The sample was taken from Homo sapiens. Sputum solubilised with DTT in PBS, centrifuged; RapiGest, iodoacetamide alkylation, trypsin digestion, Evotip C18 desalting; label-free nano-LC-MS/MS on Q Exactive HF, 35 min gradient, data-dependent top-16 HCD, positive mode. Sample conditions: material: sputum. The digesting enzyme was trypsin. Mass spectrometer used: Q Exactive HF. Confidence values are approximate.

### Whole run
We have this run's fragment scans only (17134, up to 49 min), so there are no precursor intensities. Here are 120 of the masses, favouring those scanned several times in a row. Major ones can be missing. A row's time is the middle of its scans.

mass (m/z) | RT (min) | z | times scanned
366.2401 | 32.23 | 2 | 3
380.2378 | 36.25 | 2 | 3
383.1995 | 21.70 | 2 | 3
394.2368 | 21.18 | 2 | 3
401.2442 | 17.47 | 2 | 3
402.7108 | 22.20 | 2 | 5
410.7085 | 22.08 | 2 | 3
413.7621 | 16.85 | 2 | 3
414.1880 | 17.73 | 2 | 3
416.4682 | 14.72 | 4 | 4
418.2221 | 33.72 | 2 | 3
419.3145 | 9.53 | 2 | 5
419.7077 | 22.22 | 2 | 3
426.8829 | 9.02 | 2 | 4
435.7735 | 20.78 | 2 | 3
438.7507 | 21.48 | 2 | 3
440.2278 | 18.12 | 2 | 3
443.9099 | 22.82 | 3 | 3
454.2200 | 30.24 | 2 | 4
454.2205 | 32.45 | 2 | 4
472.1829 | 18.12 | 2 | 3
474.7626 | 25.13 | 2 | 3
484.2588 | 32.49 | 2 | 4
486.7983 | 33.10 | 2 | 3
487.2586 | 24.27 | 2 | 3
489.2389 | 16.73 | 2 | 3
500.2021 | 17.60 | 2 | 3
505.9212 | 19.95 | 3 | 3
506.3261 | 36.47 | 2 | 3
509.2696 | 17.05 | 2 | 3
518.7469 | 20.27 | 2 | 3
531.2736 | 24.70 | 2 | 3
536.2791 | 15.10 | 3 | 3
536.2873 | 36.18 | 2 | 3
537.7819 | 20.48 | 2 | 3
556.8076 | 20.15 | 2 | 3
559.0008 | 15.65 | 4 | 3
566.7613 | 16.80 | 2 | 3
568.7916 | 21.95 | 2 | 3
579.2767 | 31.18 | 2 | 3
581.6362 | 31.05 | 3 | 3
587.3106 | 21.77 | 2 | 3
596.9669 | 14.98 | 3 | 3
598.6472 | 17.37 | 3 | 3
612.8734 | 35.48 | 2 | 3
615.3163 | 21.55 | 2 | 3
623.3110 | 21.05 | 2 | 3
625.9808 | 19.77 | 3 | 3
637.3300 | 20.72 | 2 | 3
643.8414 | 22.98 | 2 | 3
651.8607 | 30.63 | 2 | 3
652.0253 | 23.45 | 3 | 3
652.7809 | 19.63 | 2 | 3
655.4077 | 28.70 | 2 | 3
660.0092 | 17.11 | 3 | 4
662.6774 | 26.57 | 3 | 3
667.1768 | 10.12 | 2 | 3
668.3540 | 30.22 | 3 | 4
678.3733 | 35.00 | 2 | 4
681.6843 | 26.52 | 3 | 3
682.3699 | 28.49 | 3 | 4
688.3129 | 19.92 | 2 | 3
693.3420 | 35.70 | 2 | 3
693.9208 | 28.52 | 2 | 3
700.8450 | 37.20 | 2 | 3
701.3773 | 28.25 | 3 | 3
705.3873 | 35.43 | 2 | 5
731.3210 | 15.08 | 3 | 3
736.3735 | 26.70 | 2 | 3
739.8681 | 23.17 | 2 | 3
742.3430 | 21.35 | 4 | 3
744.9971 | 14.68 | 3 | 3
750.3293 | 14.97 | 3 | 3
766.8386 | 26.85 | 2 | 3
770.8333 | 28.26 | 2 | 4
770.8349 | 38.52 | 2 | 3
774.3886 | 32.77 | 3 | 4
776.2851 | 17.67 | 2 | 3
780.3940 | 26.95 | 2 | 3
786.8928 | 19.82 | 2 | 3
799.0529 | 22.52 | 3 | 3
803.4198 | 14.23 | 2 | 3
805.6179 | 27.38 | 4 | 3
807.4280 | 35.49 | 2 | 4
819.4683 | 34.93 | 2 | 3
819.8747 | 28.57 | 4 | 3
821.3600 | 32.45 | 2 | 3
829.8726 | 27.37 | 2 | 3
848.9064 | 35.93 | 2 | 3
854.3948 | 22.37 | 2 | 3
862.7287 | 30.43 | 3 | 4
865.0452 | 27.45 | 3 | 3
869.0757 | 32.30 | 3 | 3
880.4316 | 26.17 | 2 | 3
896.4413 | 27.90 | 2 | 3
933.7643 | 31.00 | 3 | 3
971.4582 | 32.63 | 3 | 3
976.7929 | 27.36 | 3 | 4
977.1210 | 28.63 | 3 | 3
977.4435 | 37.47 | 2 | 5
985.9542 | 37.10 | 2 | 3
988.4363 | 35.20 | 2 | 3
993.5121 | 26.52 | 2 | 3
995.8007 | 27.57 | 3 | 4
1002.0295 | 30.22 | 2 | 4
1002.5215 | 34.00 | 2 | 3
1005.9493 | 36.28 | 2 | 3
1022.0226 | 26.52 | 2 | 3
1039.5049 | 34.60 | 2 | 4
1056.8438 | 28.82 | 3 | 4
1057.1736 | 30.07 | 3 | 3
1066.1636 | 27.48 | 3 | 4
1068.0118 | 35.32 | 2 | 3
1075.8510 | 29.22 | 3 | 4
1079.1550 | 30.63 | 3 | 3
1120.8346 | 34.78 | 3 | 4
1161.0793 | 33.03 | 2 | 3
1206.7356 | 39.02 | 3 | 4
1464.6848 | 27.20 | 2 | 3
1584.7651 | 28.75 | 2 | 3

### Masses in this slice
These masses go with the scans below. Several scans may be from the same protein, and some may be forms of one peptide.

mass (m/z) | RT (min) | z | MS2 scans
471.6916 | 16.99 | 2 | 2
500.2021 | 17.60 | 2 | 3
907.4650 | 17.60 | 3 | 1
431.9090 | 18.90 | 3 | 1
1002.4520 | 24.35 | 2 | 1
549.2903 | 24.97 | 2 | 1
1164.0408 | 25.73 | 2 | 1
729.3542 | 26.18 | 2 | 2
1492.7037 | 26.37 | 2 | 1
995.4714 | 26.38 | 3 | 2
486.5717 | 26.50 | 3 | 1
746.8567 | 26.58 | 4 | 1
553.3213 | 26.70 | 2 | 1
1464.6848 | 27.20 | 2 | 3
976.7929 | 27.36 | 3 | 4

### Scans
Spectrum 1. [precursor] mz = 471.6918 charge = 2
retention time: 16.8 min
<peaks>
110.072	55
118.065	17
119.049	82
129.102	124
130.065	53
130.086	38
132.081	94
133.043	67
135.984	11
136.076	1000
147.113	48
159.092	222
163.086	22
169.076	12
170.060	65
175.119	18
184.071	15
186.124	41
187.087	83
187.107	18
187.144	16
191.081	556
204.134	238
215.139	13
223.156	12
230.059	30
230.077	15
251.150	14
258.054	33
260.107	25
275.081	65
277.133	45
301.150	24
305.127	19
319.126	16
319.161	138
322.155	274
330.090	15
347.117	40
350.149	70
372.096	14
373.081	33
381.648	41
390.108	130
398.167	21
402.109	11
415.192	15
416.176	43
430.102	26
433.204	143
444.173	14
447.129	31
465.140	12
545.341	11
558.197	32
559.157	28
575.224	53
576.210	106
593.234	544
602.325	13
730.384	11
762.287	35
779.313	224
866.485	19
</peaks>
Leading candidate: YWC(cam)NDGK (confidence 0.99)
From: Lysozyme C (LYZ, P61626)
Assignments: 147.113 (y1) | 204.134 (y2) | 319.161 (y3) | 433.204 (y4) | 593.234 (y5) | 779.313 (y6) | 350.149 (b2) | 129.102 (y1-H2O) | 130.086 (y1-NH3) | 186.124 (y2-H2O) | 187.107 (y2-NH3) | 301.150 (y3-H2O) | 415.192 (y4-H2O) | 416.176 (y4-NH3) | 575.224 (y5-H2O) | 576.210 (y5-NH3) | 762.287 (y6-NH3) | 381.648 (y6-NH3^2) | 322.155 (a2) | 230.077 (ND internal) | 275.081 (C(cam)N internal) | 347.117 (WC(cam) internal) | 390.108 (C(cam)ND internal) | 447.129 (C(cam)NDG internal) | 133.043 (imm(C(cam))) | 136.076 (imm(Y)) | 159.092 (imm(W))

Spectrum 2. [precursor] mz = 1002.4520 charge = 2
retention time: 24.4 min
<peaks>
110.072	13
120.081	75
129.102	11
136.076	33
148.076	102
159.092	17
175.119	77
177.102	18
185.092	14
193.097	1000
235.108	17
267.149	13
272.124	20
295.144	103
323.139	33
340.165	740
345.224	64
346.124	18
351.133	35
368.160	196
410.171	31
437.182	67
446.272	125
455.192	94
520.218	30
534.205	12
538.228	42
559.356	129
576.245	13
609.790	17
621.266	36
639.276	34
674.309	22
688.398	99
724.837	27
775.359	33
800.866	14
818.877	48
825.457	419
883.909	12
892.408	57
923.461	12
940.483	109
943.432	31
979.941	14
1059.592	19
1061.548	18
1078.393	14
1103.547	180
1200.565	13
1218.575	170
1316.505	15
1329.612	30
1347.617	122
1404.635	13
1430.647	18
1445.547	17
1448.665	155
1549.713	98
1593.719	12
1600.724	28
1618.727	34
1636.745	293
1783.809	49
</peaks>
Leading candidate: (cam)-YFSTTEDYDHEITGLR (confidence 0.60); or none of these (confidence 0.40)
From: Pancreatic adenocarcinoma up-regulated factor (ZG16B, Q96DA0), if the peptide is right
Assignments: 175.119 (y1) | 345.224 (y3) | 446.272 (y4) | 559.356 (y5) | 688.398 (y6) | 825.457 (y7) | 940.483 (y8) | 1103.547 (y9) | 1218.575 (y10) | 609.790 (y10^2) | 1347.617 (y11) | 674.309 (y11^2) | 1448.665 (y12) | 724.837 (y12^2) | 1549.713 (y13) | 775.359 (y13^2) | 1636.745 (y14) | 818.877 (y14^2) | 1783.809 (y15) | 892.408 (y15^2) | 368.160 (b2) | 455.192 (b3) | 1316.505 (b10) | 1445.547 (b11) | 923.461 (y8-NH3) | 1200.565 (y10-H2O) | 1329.612 (y11-H2O) | 1430.647 (y12-H2O) | 1618.727 (y14-H2O) | 437.182 (b3-H2O) | 538.228 (b4-H2O) | 639.276 (b5-H2O) | 193.097 (a1) | 340.165 (a2) | 235.108 (FS internal) | 346.124 (TED internal) | 110.072 (imm(H)) | 120.081 (imm(F)) | 136.076 (imm(Y))

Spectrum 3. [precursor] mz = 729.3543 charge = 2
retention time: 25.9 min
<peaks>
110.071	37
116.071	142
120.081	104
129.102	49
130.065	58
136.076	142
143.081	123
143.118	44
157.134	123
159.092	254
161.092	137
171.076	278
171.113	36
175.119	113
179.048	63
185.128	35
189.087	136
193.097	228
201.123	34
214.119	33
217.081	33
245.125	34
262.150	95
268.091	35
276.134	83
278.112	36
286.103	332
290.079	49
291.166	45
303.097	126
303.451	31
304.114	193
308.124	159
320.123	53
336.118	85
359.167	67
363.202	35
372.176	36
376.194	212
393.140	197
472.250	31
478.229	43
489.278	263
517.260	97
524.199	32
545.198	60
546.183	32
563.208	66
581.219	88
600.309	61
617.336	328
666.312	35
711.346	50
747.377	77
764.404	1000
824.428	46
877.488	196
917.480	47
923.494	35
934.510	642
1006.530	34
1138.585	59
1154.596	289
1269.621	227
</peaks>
Leading candidate: not identified

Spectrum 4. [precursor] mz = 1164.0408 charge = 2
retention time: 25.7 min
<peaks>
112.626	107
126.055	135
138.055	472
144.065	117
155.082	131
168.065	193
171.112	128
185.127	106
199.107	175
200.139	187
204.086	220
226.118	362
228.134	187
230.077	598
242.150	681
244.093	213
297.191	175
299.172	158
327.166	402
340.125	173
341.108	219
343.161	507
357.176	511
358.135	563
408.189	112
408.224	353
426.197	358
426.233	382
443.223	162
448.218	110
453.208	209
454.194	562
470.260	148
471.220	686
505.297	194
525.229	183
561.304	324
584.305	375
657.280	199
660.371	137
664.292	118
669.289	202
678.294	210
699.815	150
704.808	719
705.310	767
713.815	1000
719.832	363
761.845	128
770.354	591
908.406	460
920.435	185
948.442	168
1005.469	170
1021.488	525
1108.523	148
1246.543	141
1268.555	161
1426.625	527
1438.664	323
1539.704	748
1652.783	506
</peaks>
Leading candidate: TPGAVNAC(cam)HLSC(cam)SALLQDNIAD (confidence 0.99)
From: Lysozyme C (LYZ, P61626)
Assignments: 199.107 (b2) | 327.166 (b4) | 426.233 (b5) | 908.406 (b9) | 1021.488 (b10) | 1108.523 (b11) | 1268.555 (b12) | 678.294 (b13^2) | 1426.625 (b14) | 713.815 (b14^2) | 1539.704 (b15) | 770.354 (b15^2) | 1652.783 (b16) | 948.442 (b18^2) | 1005.469 (b19^2) | 657.280 (y6-H2O) | 408.224 (b5-H2O) | 669.289 (b13-H2O^2) | 704.808 (b14-H2O^2) | 705.310 (b14-NH3^2) | 761.845 (b15-NH3^2) | 171.112 (a2) | 228.134 (a3) | 299.172 (a4) | 155.082 (PG internal) | 185.127 (AL internal) | 226.118 (PGA internal) | 230.077 (DN internal) | 242.150 (LQ internal) | 244.093 (QD internal) | 343.161 (DNI internal) | 357.176 (LQD internal) | 358.135 (QDN internal) | 470.260 (LLQD internal) | 471.220 (LQDN internal)

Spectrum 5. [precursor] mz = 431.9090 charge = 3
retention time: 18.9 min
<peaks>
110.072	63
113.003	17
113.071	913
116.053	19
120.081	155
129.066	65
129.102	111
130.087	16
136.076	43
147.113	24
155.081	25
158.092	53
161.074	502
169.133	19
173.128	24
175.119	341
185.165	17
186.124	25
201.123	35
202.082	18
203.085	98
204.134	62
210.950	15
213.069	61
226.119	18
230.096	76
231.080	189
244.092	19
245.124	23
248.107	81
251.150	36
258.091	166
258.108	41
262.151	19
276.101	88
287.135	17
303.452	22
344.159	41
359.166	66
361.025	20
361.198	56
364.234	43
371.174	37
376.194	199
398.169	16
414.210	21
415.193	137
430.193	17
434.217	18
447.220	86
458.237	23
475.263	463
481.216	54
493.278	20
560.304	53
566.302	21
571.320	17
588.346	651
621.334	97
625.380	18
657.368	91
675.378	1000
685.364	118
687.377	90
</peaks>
Leading candidate: LLHEQIINEGK (confidence 0.90)
From: Transmembrane channel-like protein 5 (TMC5, Q6UXY8)
Assignments: 147.113 (y1) | 204.134 (y2) | 447.220 (y4) | 560.304 (y5) | 364.234 (b3) | 493.278 (b4) | 621.334 (b5) | 129.102 (y1-H2O) | 130.087 (y1-NH3) | 186.124 (y2-H2O) | 430.193 (y4-NH3) | 475.263 (b4-H2O) | 110.072 (imm(H))

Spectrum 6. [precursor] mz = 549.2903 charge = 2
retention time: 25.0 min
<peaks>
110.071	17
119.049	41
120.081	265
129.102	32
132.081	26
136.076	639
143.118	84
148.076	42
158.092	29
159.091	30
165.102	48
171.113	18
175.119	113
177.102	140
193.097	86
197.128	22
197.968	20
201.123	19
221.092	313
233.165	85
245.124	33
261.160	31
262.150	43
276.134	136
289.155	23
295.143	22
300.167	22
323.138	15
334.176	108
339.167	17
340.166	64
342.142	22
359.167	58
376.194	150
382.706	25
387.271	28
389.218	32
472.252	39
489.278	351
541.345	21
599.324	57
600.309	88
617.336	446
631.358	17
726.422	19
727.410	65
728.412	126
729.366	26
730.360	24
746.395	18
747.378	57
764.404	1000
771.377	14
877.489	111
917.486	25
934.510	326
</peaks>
Leading candidate: YGIFQINSR (confidence 0.99)
From: Lysozyme C (LYZ, P61626)
Assignments: 175.119 (y1) | 262.150 (y2) | 376.194 (y3) | 489.278 (y4) | 617.336 (y5) | 764.404 (y6) | 382.706 (y6^2) | 877.489 (y7) | 934.510 (y8) | 221.092 (b2) | 334.176 (b3) | 158.092 (y1-NH3) | 245.124 (y2-NH3) | 359.167 (y3-NH3) | 472.252 (y4-NH3) | 599.324 (y5-H2O) | 600.309 (y5-NH3) | 300.167 (y5-H2O^2) | 746.395 (y6-H2O) | 747.378 (y6-NH3) | 917.486 (y8-NH3) | 193.097 (a2) | 143.118 (GI-CO internal) | 171.113 (GI internal) | 233.165 (IF-CO internal) | 261.160 (IF internal) | 276.134 (FQ internal) | 389.218 (IFQ internal) | 120.081 (imm(F)) | 136.076 (imm(Y))

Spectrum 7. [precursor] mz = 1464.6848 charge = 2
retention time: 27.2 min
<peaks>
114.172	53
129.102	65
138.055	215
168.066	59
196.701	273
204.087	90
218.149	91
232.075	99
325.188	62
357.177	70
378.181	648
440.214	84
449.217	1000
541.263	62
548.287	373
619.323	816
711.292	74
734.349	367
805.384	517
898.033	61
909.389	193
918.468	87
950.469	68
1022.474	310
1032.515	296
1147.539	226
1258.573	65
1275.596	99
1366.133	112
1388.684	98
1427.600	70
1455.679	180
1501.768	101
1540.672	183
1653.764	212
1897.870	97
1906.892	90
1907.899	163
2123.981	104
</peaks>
Leading candidate: TPGAVN(deam)AC(cam)HLSC(cam)SALLQDNIADAVAC(cam)AK (confidence 0.90)
From: Lysozyme C (LYZ, P61626)
Assignments: 218.149 (y2) | 378.181 (y3) | 449.217 (y4) | 548.287 (y5) | 619.323 (y6) | 734.349 (y7) | 805.384 (y8) | 918.468 (y9) | 1032.515 (y10) | 1147.539 (y11) | 1275.596 (y12) | 1388.684 (y13) | 1501.768 (y14) | 1906.892 (y18) | 541.263 (b6) | 909.389 (b9) | 1022.474 (b10) | 1427.600 (b14) | 1540.672 (b15) | 1653.764 (b16) | 2123.981 (b20) | 129.102 (y1-H2O) | 1258.573 (y12-NH3) | 1455.679 (precursor-H2O^2) | 232.075 (AC(cam) internal) | 325.188 (PGAV internal) | 357.177 (LQD internal) | 440.214 (PGAVN(deam) internal) | 1907.899 (y18+i)

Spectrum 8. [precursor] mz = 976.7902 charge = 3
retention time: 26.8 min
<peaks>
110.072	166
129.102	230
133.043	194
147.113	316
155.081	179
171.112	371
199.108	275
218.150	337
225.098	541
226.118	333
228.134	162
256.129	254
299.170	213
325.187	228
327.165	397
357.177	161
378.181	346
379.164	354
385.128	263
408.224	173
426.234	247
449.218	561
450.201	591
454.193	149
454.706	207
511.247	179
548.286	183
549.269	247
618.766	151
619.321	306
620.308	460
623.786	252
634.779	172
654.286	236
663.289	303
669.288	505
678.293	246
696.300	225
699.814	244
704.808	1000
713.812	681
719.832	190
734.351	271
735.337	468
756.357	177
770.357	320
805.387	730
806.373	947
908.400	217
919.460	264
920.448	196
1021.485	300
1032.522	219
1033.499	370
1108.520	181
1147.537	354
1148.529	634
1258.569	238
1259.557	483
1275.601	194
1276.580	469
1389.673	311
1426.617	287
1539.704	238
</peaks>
Leading candidate: TPGAVNAC(cam)HLSC(cam)SALLQDN(deam)IADAVAC(cam)AK (confidence 0.30); or none of these (confidence 0.70)
From: Lysozyme C (LYZ, P61626), if the peptide is right
Assignments: 147.113 (y1) | 218.150 (y2) | 378.181 (y3) | 449.218 (y4) | 548.286 (y5) | 619.321 (y6) | 734.351 (y7) | 805.387 (y8) | 1033.499 (y10) | 1148.529 (y11) | 1276.580 (y12) | 1389.673 (y13) | 199.108 (b2) | 256.129 (b3) | 327.165 (b4) | 426.234 (b5) | 908.400 (b9) | 454.706 (b9^2) | 1021.485 (b10) | 511.247 (b10^2) | 1108.520 (b11) | 634.779 (b12^2) | 678.293 (b13^2) | 1426.617 (b14) | 713.812 (b14^2) | 1539.704 (b15) | 770.357 (b15^2) | 129.102 (y1-H2O) | 1258.569 (y12-H2O) | 1259.557 (y12-NH3) | 408.224 (b5-H2O) | 669.288 (b13-H2O^2) | 704.808 (b14-H2O^2) | 171.112 (a2) | 228.134 (a3) | 299.170 (a4) | 155.081 (PG internal) | 226.118 (PGA internal) | 325.187 (PGAV internal) | 357.177 (LQD internal) | 110.072 (imm(H)) | 133.043 (imm(C(cam)))

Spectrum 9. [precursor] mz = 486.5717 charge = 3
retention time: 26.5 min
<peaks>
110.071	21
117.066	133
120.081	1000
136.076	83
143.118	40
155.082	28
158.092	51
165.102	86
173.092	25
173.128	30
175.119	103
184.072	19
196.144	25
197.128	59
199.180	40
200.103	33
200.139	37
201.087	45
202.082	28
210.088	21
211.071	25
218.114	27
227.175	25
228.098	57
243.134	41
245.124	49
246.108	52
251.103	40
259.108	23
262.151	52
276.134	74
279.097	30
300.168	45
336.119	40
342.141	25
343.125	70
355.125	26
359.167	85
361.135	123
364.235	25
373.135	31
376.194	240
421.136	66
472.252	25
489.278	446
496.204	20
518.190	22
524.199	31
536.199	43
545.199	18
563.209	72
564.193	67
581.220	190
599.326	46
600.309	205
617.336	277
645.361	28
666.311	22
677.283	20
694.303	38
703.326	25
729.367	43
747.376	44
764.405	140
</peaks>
Compared with scan 6, this peptide measures about 360.13 Da heavier. Shared peaks include scan 6's y1, y2, y3, y4, y5 and y6. Moved by the same mass: scan 6's b2 to 581.220 (b5 here), b3 to 694.303 (b6 here).
Leading candidate: (cam)-STDYGIFQINSR (confidence 0.75); or none of these (confidence 0.25)
From: Lysozyme C (LYZ, P61626), if the peptide is right
Assignments: 175.119 (y1) | 262.151 (y2) | 376.194 (y3) | 489.278 (y4) | 617.336 (y5) | 764.405 (y6) | 246.108 (b2) | 361.135 (b3) | 524.199 (b4) | 581.220 (b5) | 694.303 (b6) | 158.092 (y1-NH3) | 245.124 (y2-NH3) | 359.167 (y3-NH3) | 472.252 (y4-NH3) | 599.326 (y5-H2O) | 600.309 (y5-NH3) | 300.168 (y5-H2O^2) | 747.376 (y6-NH3) | 228.098 (b2-H2O) | 343.125 (b3-H2O) | 563.209 (b5-H2O) | 117.066 (a1) | 218.114 (a2) | 496.204 (a4) | 666.311 (a6) | 184.072 (NS-H2O internal) | 202.082 (NS internal) | 251.103 (DY-CO internal) | 276.134 (FQ internal) | 279.097 (DY internal) | 336.119 (DYG internal) | 120.081 (imm(F)) | 136.076 (imm(Y))

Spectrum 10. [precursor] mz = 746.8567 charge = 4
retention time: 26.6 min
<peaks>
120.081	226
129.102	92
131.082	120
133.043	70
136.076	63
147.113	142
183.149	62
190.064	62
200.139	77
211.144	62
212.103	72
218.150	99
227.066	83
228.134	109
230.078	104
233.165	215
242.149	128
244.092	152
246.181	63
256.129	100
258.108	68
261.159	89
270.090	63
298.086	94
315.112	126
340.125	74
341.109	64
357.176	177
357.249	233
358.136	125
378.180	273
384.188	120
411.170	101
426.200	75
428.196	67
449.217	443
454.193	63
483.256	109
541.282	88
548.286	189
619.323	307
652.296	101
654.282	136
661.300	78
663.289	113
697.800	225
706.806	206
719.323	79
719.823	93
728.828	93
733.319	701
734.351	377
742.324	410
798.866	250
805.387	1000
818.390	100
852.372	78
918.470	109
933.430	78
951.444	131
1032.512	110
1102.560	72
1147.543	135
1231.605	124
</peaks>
Compared with scan 7, the neutral mass is about 56.04 Da heavier. Shared peaks include scan 7's y4, y5, y6, y7, y8, y9, y10 and y11.
Leading candidate: (cam)-TPGAVNAC(cam)HLSC(cam)SALLQDNIADAVAC(cam)AK (confidence 0.65); or none of these (confidence 0.35)
From: Lysozyme C (LYZ, P61626), if the peptide is right
Assignments: 147.113 (y1) | 218.150 (y2) | 378.180 (y3) | 449.217 (y4) | 548.286 (y5) | 619.323 (y6) | 734.351 (y7) | 805.387 (y8) | 918.470 (y9) | 1032.512 (y10) | 1147.543 (y11) | 256.129 (b2) | 384.188 (b4) | 483.256 (b5) | 663.289 (b12^2) | 706.806 (b13^2) | 742.324 (b14^2) | 798.866 (b15^2) | 129.102 (y1-H2O) | 200.139 (y2-H2O) | 654.282 (b12-H2O^2) | 697.800 (b13-H2O^2) | 733.319 (b14-H2O^2) | 131.082 (a1) | 228.134 (a2) | 230.078 (DN internal) | 242.149 (LQ internal) | 244.092 (QD internal) | 258.108 (ADA internal) | 357.176 (LQD internal) | 358.136 (QDN internal) | 133.043 (imm(C(cam)))

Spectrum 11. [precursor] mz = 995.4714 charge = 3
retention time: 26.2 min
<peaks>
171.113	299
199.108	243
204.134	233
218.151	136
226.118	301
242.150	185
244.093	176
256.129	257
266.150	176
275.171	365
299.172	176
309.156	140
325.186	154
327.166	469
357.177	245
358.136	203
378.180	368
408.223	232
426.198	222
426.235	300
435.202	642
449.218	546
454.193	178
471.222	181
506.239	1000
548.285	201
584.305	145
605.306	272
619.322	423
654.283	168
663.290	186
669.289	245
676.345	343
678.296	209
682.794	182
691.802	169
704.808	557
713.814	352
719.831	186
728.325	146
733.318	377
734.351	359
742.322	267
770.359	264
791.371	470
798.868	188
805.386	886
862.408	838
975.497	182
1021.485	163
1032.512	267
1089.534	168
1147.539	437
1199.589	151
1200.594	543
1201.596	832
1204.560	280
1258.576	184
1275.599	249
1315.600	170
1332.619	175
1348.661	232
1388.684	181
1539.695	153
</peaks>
Leading candidate: unidentified

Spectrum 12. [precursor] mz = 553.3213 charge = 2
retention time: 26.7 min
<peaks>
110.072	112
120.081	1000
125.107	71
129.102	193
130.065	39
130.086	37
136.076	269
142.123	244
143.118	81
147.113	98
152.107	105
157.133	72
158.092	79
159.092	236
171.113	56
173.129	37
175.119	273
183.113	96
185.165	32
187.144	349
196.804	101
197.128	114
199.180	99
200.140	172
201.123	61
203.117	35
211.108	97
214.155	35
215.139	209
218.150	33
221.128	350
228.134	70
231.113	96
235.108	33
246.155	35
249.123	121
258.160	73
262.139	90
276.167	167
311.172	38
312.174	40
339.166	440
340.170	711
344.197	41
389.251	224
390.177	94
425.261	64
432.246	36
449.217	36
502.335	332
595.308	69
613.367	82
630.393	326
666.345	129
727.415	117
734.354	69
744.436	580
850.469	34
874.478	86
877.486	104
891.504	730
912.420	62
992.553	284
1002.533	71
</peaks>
Leading candidate: LTFNQLLTR (confidence 0.99)
From: Transmembrane channel-like protein 5 (TMC5, Q6UXY8)
Assignments: 175.119 (y1) | 276.167 (y2) | 389.251 (y3) | 502.335 (y4) | 630.393 (y5) | 744.436 (y6) | 891.504 (y7) | 992.553 (y8) | 215.139 (b2) | 158.092 (y1-NH3) | 613.367 (y5-NH3) | 727.415 (y6-NH3) | 874.478 (y7-NH3) | 197.128 (b2-H2O) | 344.197 (b3-H2O) | 187.144 (a2) | 221.128 (TF-CO internal) | 231.113 (TF-H2O internal) | 249.123 (TF internal) | 390.177 (FNQ internal) | 120.081 (imm(F))

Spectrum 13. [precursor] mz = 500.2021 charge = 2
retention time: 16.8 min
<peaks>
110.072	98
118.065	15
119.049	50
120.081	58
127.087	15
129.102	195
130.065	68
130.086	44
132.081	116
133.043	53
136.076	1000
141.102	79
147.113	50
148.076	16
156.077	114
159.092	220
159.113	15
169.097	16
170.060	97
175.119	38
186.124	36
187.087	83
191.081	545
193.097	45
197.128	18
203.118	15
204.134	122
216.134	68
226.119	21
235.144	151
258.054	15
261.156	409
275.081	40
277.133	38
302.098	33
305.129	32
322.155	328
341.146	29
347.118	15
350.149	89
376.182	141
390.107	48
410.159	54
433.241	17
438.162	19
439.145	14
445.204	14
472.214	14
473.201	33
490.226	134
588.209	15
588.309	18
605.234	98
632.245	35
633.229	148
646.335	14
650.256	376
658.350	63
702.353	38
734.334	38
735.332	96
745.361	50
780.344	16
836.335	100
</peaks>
Compared with scan 1, this peptide measures about 57.02 Da heavier. Shared peaks include that scan's b2, y1 and y2. Moved by the same mass: scan 1's y3 to 376.182, y4 to 490.226, y5 to 650.256, y6 to 836.335.
Leading candidate: YWC(cam)ND(cam)GK (confidence 0.75); or none of these (confidence 0.25)
From: Lysozyme C (LYZ, P61626), if the peptide is right
Assignments: 147.113 (y1) | 204.134 (y2) | 376.182 (y3) | 490.226 (y4) | 650.256 (y5) | 836.335 (y6) | 350.149 (b2) | 129.102 (y1-H2O) | 130.086 (y1-NH3) | 186.124 (y2-H2O) | 472.214 (y4-H2O) | 473.201 (y4-NH3) | 632.245 (y5-H2O) | 633.229 (y5-NH3) | 410.159 (y6-NH3^2) | 322.155 (a2) | 275.081 (C(cam)N internal) | 347.118 (WC(cam) internal) | 133.043 (imm(C(cam))) | 136.076 (imm(Y)) | 159.092 (imm(W))

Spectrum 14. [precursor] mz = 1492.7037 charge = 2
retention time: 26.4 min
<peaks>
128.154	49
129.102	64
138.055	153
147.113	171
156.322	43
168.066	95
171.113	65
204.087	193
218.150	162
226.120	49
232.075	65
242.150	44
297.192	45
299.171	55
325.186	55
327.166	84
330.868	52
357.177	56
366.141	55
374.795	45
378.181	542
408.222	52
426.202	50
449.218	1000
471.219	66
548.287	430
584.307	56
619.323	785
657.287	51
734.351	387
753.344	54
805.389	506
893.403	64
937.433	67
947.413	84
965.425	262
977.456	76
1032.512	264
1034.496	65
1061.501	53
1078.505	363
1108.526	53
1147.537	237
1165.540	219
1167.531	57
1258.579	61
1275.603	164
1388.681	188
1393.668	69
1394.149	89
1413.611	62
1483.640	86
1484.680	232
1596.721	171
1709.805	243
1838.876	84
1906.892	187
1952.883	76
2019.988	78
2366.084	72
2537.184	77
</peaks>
Against scan 7, the neutral mass is about 56.04 Da heavier. The peaks in common include that scan's y6, y7, y8, y10, y11, y12, y13 and y18. Moved by the same mass: scan 7's b9 to 965.425, b10 to 1078.505, b14 to 1483.640, b15 to 1596.721, b16 to 1709.805.
Leading candidate: TPGAVNAC(cam)H(cam)LSC(cam)SALLQDNIADAVAC(cam)AK (confidence 0.75); or none of these (confidence 0.25)
From: Lysozyme C (LYZ, P61626), if the peptide is right
Assignments: 147.113 (y1) | 218.150 (y2) | 378.181 (y3) | 449.218 (y4) | 548.287 (y5) | 619.323 (y6) | 734.351 (y7) | 805.389 (y8) | 1032.512 (y10) | 1147.537 (y11) | 1275.603 (y12) | 1388.681 (y13) | 1906.892 (y18) | 2019.988 (y19) | 327.166 (b4) | 965.425 (b9) | 1078.505 (b10) | 1165.540 (b11) | 1483.640 (b14) | 1596.721 (b15) | 1709.805 (b16) | 1952.883 (b18) | 2366.084 (b22) | 129.102 (y1-H2O) | 1258.579 (y12-NH3) | 408.222 (b5-H2O) | 947.413 (b9-H2O) | 171.113 (a2) | 299.171 (a4) | 937.433 (a9) | 226.120 (PGA internal) | 232.075 (AC(cam) internal) | 242.150 (LQ internal) | 325.186 (PGAV internal) | 357.177 (LQD internal) | 471.219 (LQDN internal)

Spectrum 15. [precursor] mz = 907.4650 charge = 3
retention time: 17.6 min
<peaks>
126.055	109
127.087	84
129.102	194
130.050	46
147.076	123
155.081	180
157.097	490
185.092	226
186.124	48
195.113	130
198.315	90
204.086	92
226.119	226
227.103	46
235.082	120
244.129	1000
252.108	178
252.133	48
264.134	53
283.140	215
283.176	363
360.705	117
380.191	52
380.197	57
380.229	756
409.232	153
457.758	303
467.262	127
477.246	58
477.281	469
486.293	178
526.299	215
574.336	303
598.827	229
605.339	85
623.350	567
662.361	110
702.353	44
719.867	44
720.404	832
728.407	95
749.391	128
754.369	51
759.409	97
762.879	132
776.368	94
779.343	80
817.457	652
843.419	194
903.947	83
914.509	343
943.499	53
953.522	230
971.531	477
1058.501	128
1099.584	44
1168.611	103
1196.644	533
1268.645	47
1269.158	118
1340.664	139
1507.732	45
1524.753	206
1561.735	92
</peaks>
Leading candidate: no confident match

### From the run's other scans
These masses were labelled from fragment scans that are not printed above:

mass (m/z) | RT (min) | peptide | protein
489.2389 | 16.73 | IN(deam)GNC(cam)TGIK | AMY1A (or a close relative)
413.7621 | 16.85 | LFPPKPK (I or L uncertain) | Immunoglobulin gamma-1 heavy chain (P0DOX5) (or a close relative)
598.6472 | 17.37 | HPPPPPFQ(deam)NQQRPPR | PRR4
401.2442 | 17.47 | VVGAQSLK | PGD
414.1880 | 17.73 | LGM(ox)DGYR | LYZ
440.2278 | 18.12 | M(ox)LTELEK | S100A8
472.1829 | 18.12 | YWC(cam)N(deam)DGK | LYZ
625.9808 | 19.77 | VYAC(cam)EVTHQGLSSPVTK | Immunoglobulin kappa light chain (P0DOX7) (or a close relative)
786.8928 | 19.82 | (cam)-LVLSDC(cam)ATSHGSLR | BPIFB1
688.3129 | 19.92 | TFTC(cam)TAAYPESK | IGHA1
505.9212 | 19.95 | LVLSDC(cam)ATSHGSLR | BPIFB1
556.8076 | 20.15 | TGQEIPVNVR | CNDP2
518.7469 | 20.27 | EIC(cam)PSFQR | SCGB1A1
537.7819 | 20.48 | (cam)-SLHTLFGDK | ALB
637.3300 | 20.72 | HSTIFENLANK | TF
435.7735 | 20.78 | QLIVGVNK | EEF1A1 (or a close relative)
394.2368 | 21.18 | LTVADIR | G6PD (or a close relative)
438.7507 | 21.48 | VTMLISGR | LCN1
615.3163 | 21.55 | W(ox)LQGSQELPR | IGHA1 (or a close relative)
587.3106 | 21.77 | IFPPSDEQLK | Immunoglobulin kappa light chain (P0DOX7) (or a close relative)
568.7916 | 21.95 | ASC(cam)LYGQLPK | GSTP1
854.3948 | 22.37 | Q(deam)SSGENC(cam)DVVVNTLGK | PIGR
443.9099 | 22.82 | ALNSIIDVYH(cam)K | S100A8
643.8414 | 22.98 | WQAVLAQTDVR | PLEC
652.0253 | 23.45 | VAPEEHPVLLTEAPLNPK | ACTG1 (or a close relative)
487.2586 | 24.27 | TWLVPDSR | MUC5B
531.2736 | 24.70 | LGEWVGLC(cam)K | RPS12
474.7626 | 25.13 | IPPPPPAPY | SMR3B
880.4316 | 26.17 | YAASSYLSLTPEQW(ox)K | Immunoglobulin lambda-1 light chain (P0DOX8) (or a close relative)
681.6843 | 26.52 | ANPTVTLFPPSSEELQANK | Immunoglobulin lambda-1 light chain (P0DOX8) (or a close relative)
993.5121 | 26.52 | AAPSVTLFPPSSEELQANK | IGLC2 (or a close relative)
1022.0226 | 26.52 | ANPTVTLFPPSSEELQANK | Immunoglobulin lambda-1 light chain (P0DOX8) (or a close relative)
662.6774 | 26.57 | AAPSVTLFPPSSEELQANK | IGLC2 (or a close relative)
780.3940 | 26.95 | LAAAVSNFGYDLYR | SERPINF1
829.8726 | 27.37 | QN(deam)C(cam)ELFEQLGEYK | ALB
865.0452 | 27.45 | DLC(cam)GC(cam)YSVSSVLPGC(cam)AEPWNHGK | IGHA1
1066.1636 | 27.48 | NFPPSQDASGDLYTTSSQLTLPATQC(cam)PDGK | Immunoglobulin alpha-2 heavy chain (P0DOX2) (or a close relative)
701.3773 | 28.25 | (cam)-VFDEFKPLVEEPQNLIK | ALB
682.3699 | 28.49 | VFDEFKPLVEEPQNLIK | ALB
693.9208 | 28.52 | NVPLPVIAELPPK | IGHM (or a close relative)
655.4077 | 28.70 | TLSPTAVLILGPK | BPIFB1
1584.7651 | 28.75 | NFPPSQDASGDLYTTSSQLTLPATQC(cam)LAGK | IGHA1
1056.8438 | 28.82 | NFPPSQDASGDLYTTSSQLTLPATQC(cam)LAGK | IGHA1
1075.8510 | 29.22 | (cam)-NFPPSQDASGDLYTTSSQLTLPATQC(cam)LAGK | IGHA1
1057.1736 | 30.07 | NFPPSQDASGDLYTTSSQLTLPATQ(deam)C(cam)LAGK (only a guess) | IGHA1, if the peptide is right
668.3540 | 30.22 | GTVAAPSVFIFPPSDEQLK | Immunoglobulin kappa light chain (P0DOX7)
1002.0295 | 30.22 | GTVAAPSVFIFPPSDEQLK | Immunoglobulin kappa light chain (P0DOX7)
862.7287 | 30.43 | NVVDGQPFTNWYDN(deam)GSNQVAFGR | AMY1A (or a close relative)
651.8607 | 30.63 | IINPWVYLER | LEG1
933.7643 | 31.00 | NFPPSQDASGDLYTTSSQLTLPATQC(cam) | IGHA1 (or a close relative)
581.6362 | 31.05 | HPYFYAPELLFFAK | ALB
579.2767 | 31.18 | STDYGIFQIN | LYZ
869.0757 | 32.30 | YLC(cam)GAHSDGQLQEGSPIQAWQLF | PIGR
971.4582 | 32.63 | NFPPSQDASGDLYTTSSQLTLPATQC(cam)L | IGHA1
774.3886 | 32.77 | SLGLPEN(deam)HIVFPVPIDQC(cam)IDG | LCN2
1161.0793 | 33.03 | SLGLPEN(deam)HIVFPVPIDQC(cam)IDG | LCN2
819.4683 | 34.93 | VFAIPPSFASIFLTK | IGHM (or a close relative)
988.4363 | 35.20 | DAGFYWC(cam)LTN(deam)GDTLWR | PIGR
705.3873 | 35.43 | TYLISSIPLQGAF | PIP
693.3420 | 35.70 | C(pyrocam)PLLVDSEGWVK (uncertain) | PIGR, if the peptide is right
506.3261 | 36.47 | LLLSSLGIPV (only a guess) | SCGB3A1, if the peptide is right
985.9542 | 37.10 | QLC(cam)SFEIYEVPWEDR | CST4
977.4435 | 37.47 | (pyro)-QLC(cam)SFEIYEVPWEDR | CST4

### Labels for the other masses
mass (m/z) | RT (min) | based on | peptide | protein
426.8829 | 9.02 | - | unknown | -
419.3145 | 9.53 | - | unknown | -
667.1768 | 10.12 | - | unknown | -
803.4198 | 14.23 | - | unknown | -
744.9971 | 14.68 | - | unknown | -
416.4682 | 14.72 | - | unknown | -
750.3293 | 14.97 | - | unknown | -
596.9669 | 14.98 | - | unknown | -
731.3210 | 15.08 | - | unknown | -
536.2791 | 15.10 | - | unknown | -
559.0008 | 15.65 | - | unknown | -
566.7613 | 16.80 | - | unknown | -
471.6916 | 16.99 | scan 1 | YWC(cam)NDGK | LYZ
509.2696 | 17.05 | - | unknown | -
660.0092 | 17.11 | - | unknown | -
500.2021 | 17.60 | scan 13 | YWC(cam)ND(cam)GK (uncertain) | LYZ, if the peptide is right
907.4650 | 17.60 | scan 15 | unknown | -
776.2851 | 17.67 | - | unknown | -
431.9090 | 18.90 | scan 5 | LLHEQIINEGK | TMC5
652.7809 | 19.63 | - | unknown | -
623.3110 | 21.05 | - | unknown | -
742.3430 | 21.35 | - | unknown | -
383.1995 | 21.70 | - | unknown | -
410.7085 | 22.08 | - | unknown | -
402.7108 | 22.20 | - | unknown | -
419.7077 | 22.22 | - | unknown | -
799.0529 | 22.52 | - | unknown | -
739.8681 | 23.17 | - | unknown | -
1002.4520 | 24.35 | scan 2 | (cam)-YFSTTEDYDHEITGLR (uncertain) | ZG16B, if the peptide is right
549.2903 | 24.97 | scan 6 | YGIFQINSR | LYZ
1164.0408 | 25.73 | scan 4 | TPGAVNAC(cam)HLSC(cam)SALLQDNIAD | LYZ
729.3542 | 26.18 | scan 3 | unknown | -
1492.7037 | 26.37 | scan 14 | TPGAVNAC(cam)H(cam)LSC(cam)SALLQDNIADAVAC(cam)AK (uncertain) | LYZ, if the peptide is right
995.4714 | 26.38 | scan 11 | unknown | -
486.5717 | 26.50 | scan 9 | (cam)-STDYGIFQINSR (uncertain) | LYZ, if the peptide is right
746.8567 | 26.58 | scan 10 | (cam)-TPGAVNAC(cam)HLSC(cam)SALLQDNIADAVAC(cam)AK (uncertain) | LYZ, if the peptide is right
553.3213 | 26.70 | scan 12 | LTFNQLLTR | TMC5
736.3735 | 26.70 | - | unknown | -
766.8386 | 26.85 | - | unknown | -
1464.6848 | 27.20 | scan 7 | TPGAVN(deam)AC(cam)HLSC(cam)SALLQDNIADAVAC(cam)AK | LYZ
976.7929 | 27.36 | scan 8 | TPGAVNAC(cam)HLSC(cam)SALLQDN(deam)IADAVAC(cam)AK (only a guess) | LYZ, if the peptide is right
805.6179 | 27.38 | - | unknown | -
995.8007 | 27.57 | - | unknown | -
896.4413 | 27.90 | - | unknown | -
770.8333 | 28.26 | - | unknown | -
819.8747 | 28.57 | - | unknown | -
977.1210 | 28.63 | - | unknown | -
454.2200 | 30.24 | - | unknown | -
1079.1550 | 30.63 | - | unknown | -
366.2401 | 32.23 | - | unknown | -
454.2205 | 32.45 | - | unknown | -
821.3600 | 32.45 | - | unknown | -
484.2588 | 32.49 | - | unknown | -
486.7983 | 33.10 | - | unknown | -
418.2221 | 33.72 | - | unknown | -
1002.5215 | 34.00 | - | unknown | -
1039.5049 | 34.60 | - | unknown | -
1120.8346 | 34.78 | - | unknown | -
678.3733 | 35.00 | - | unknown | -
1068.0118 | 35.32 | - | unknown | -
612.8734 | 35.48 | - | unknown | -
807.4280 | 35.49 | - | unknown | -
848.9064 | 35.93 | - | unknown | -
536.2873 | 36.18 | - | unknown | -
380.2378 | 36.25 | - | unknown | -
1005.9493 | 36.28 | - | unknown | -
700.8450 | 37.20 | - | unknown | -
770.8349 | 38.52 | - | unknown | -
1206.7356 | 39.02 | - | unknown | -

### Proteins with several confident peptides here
- Scans 1, 4, 6 and 7: 4 peptides of Lysozyme C (LYZ, P61626). These scans cover residues 72-115 of its 148 residues. Scans 8, 9, 10, 13 and 14 may belong here too.
- Scans 5 and 12: 2 peptides of Transmembrane channel-like protein 5 (TMC5, Q6UXY8). These scans cover residues 607-615 and 935-945 of its 1006 residues.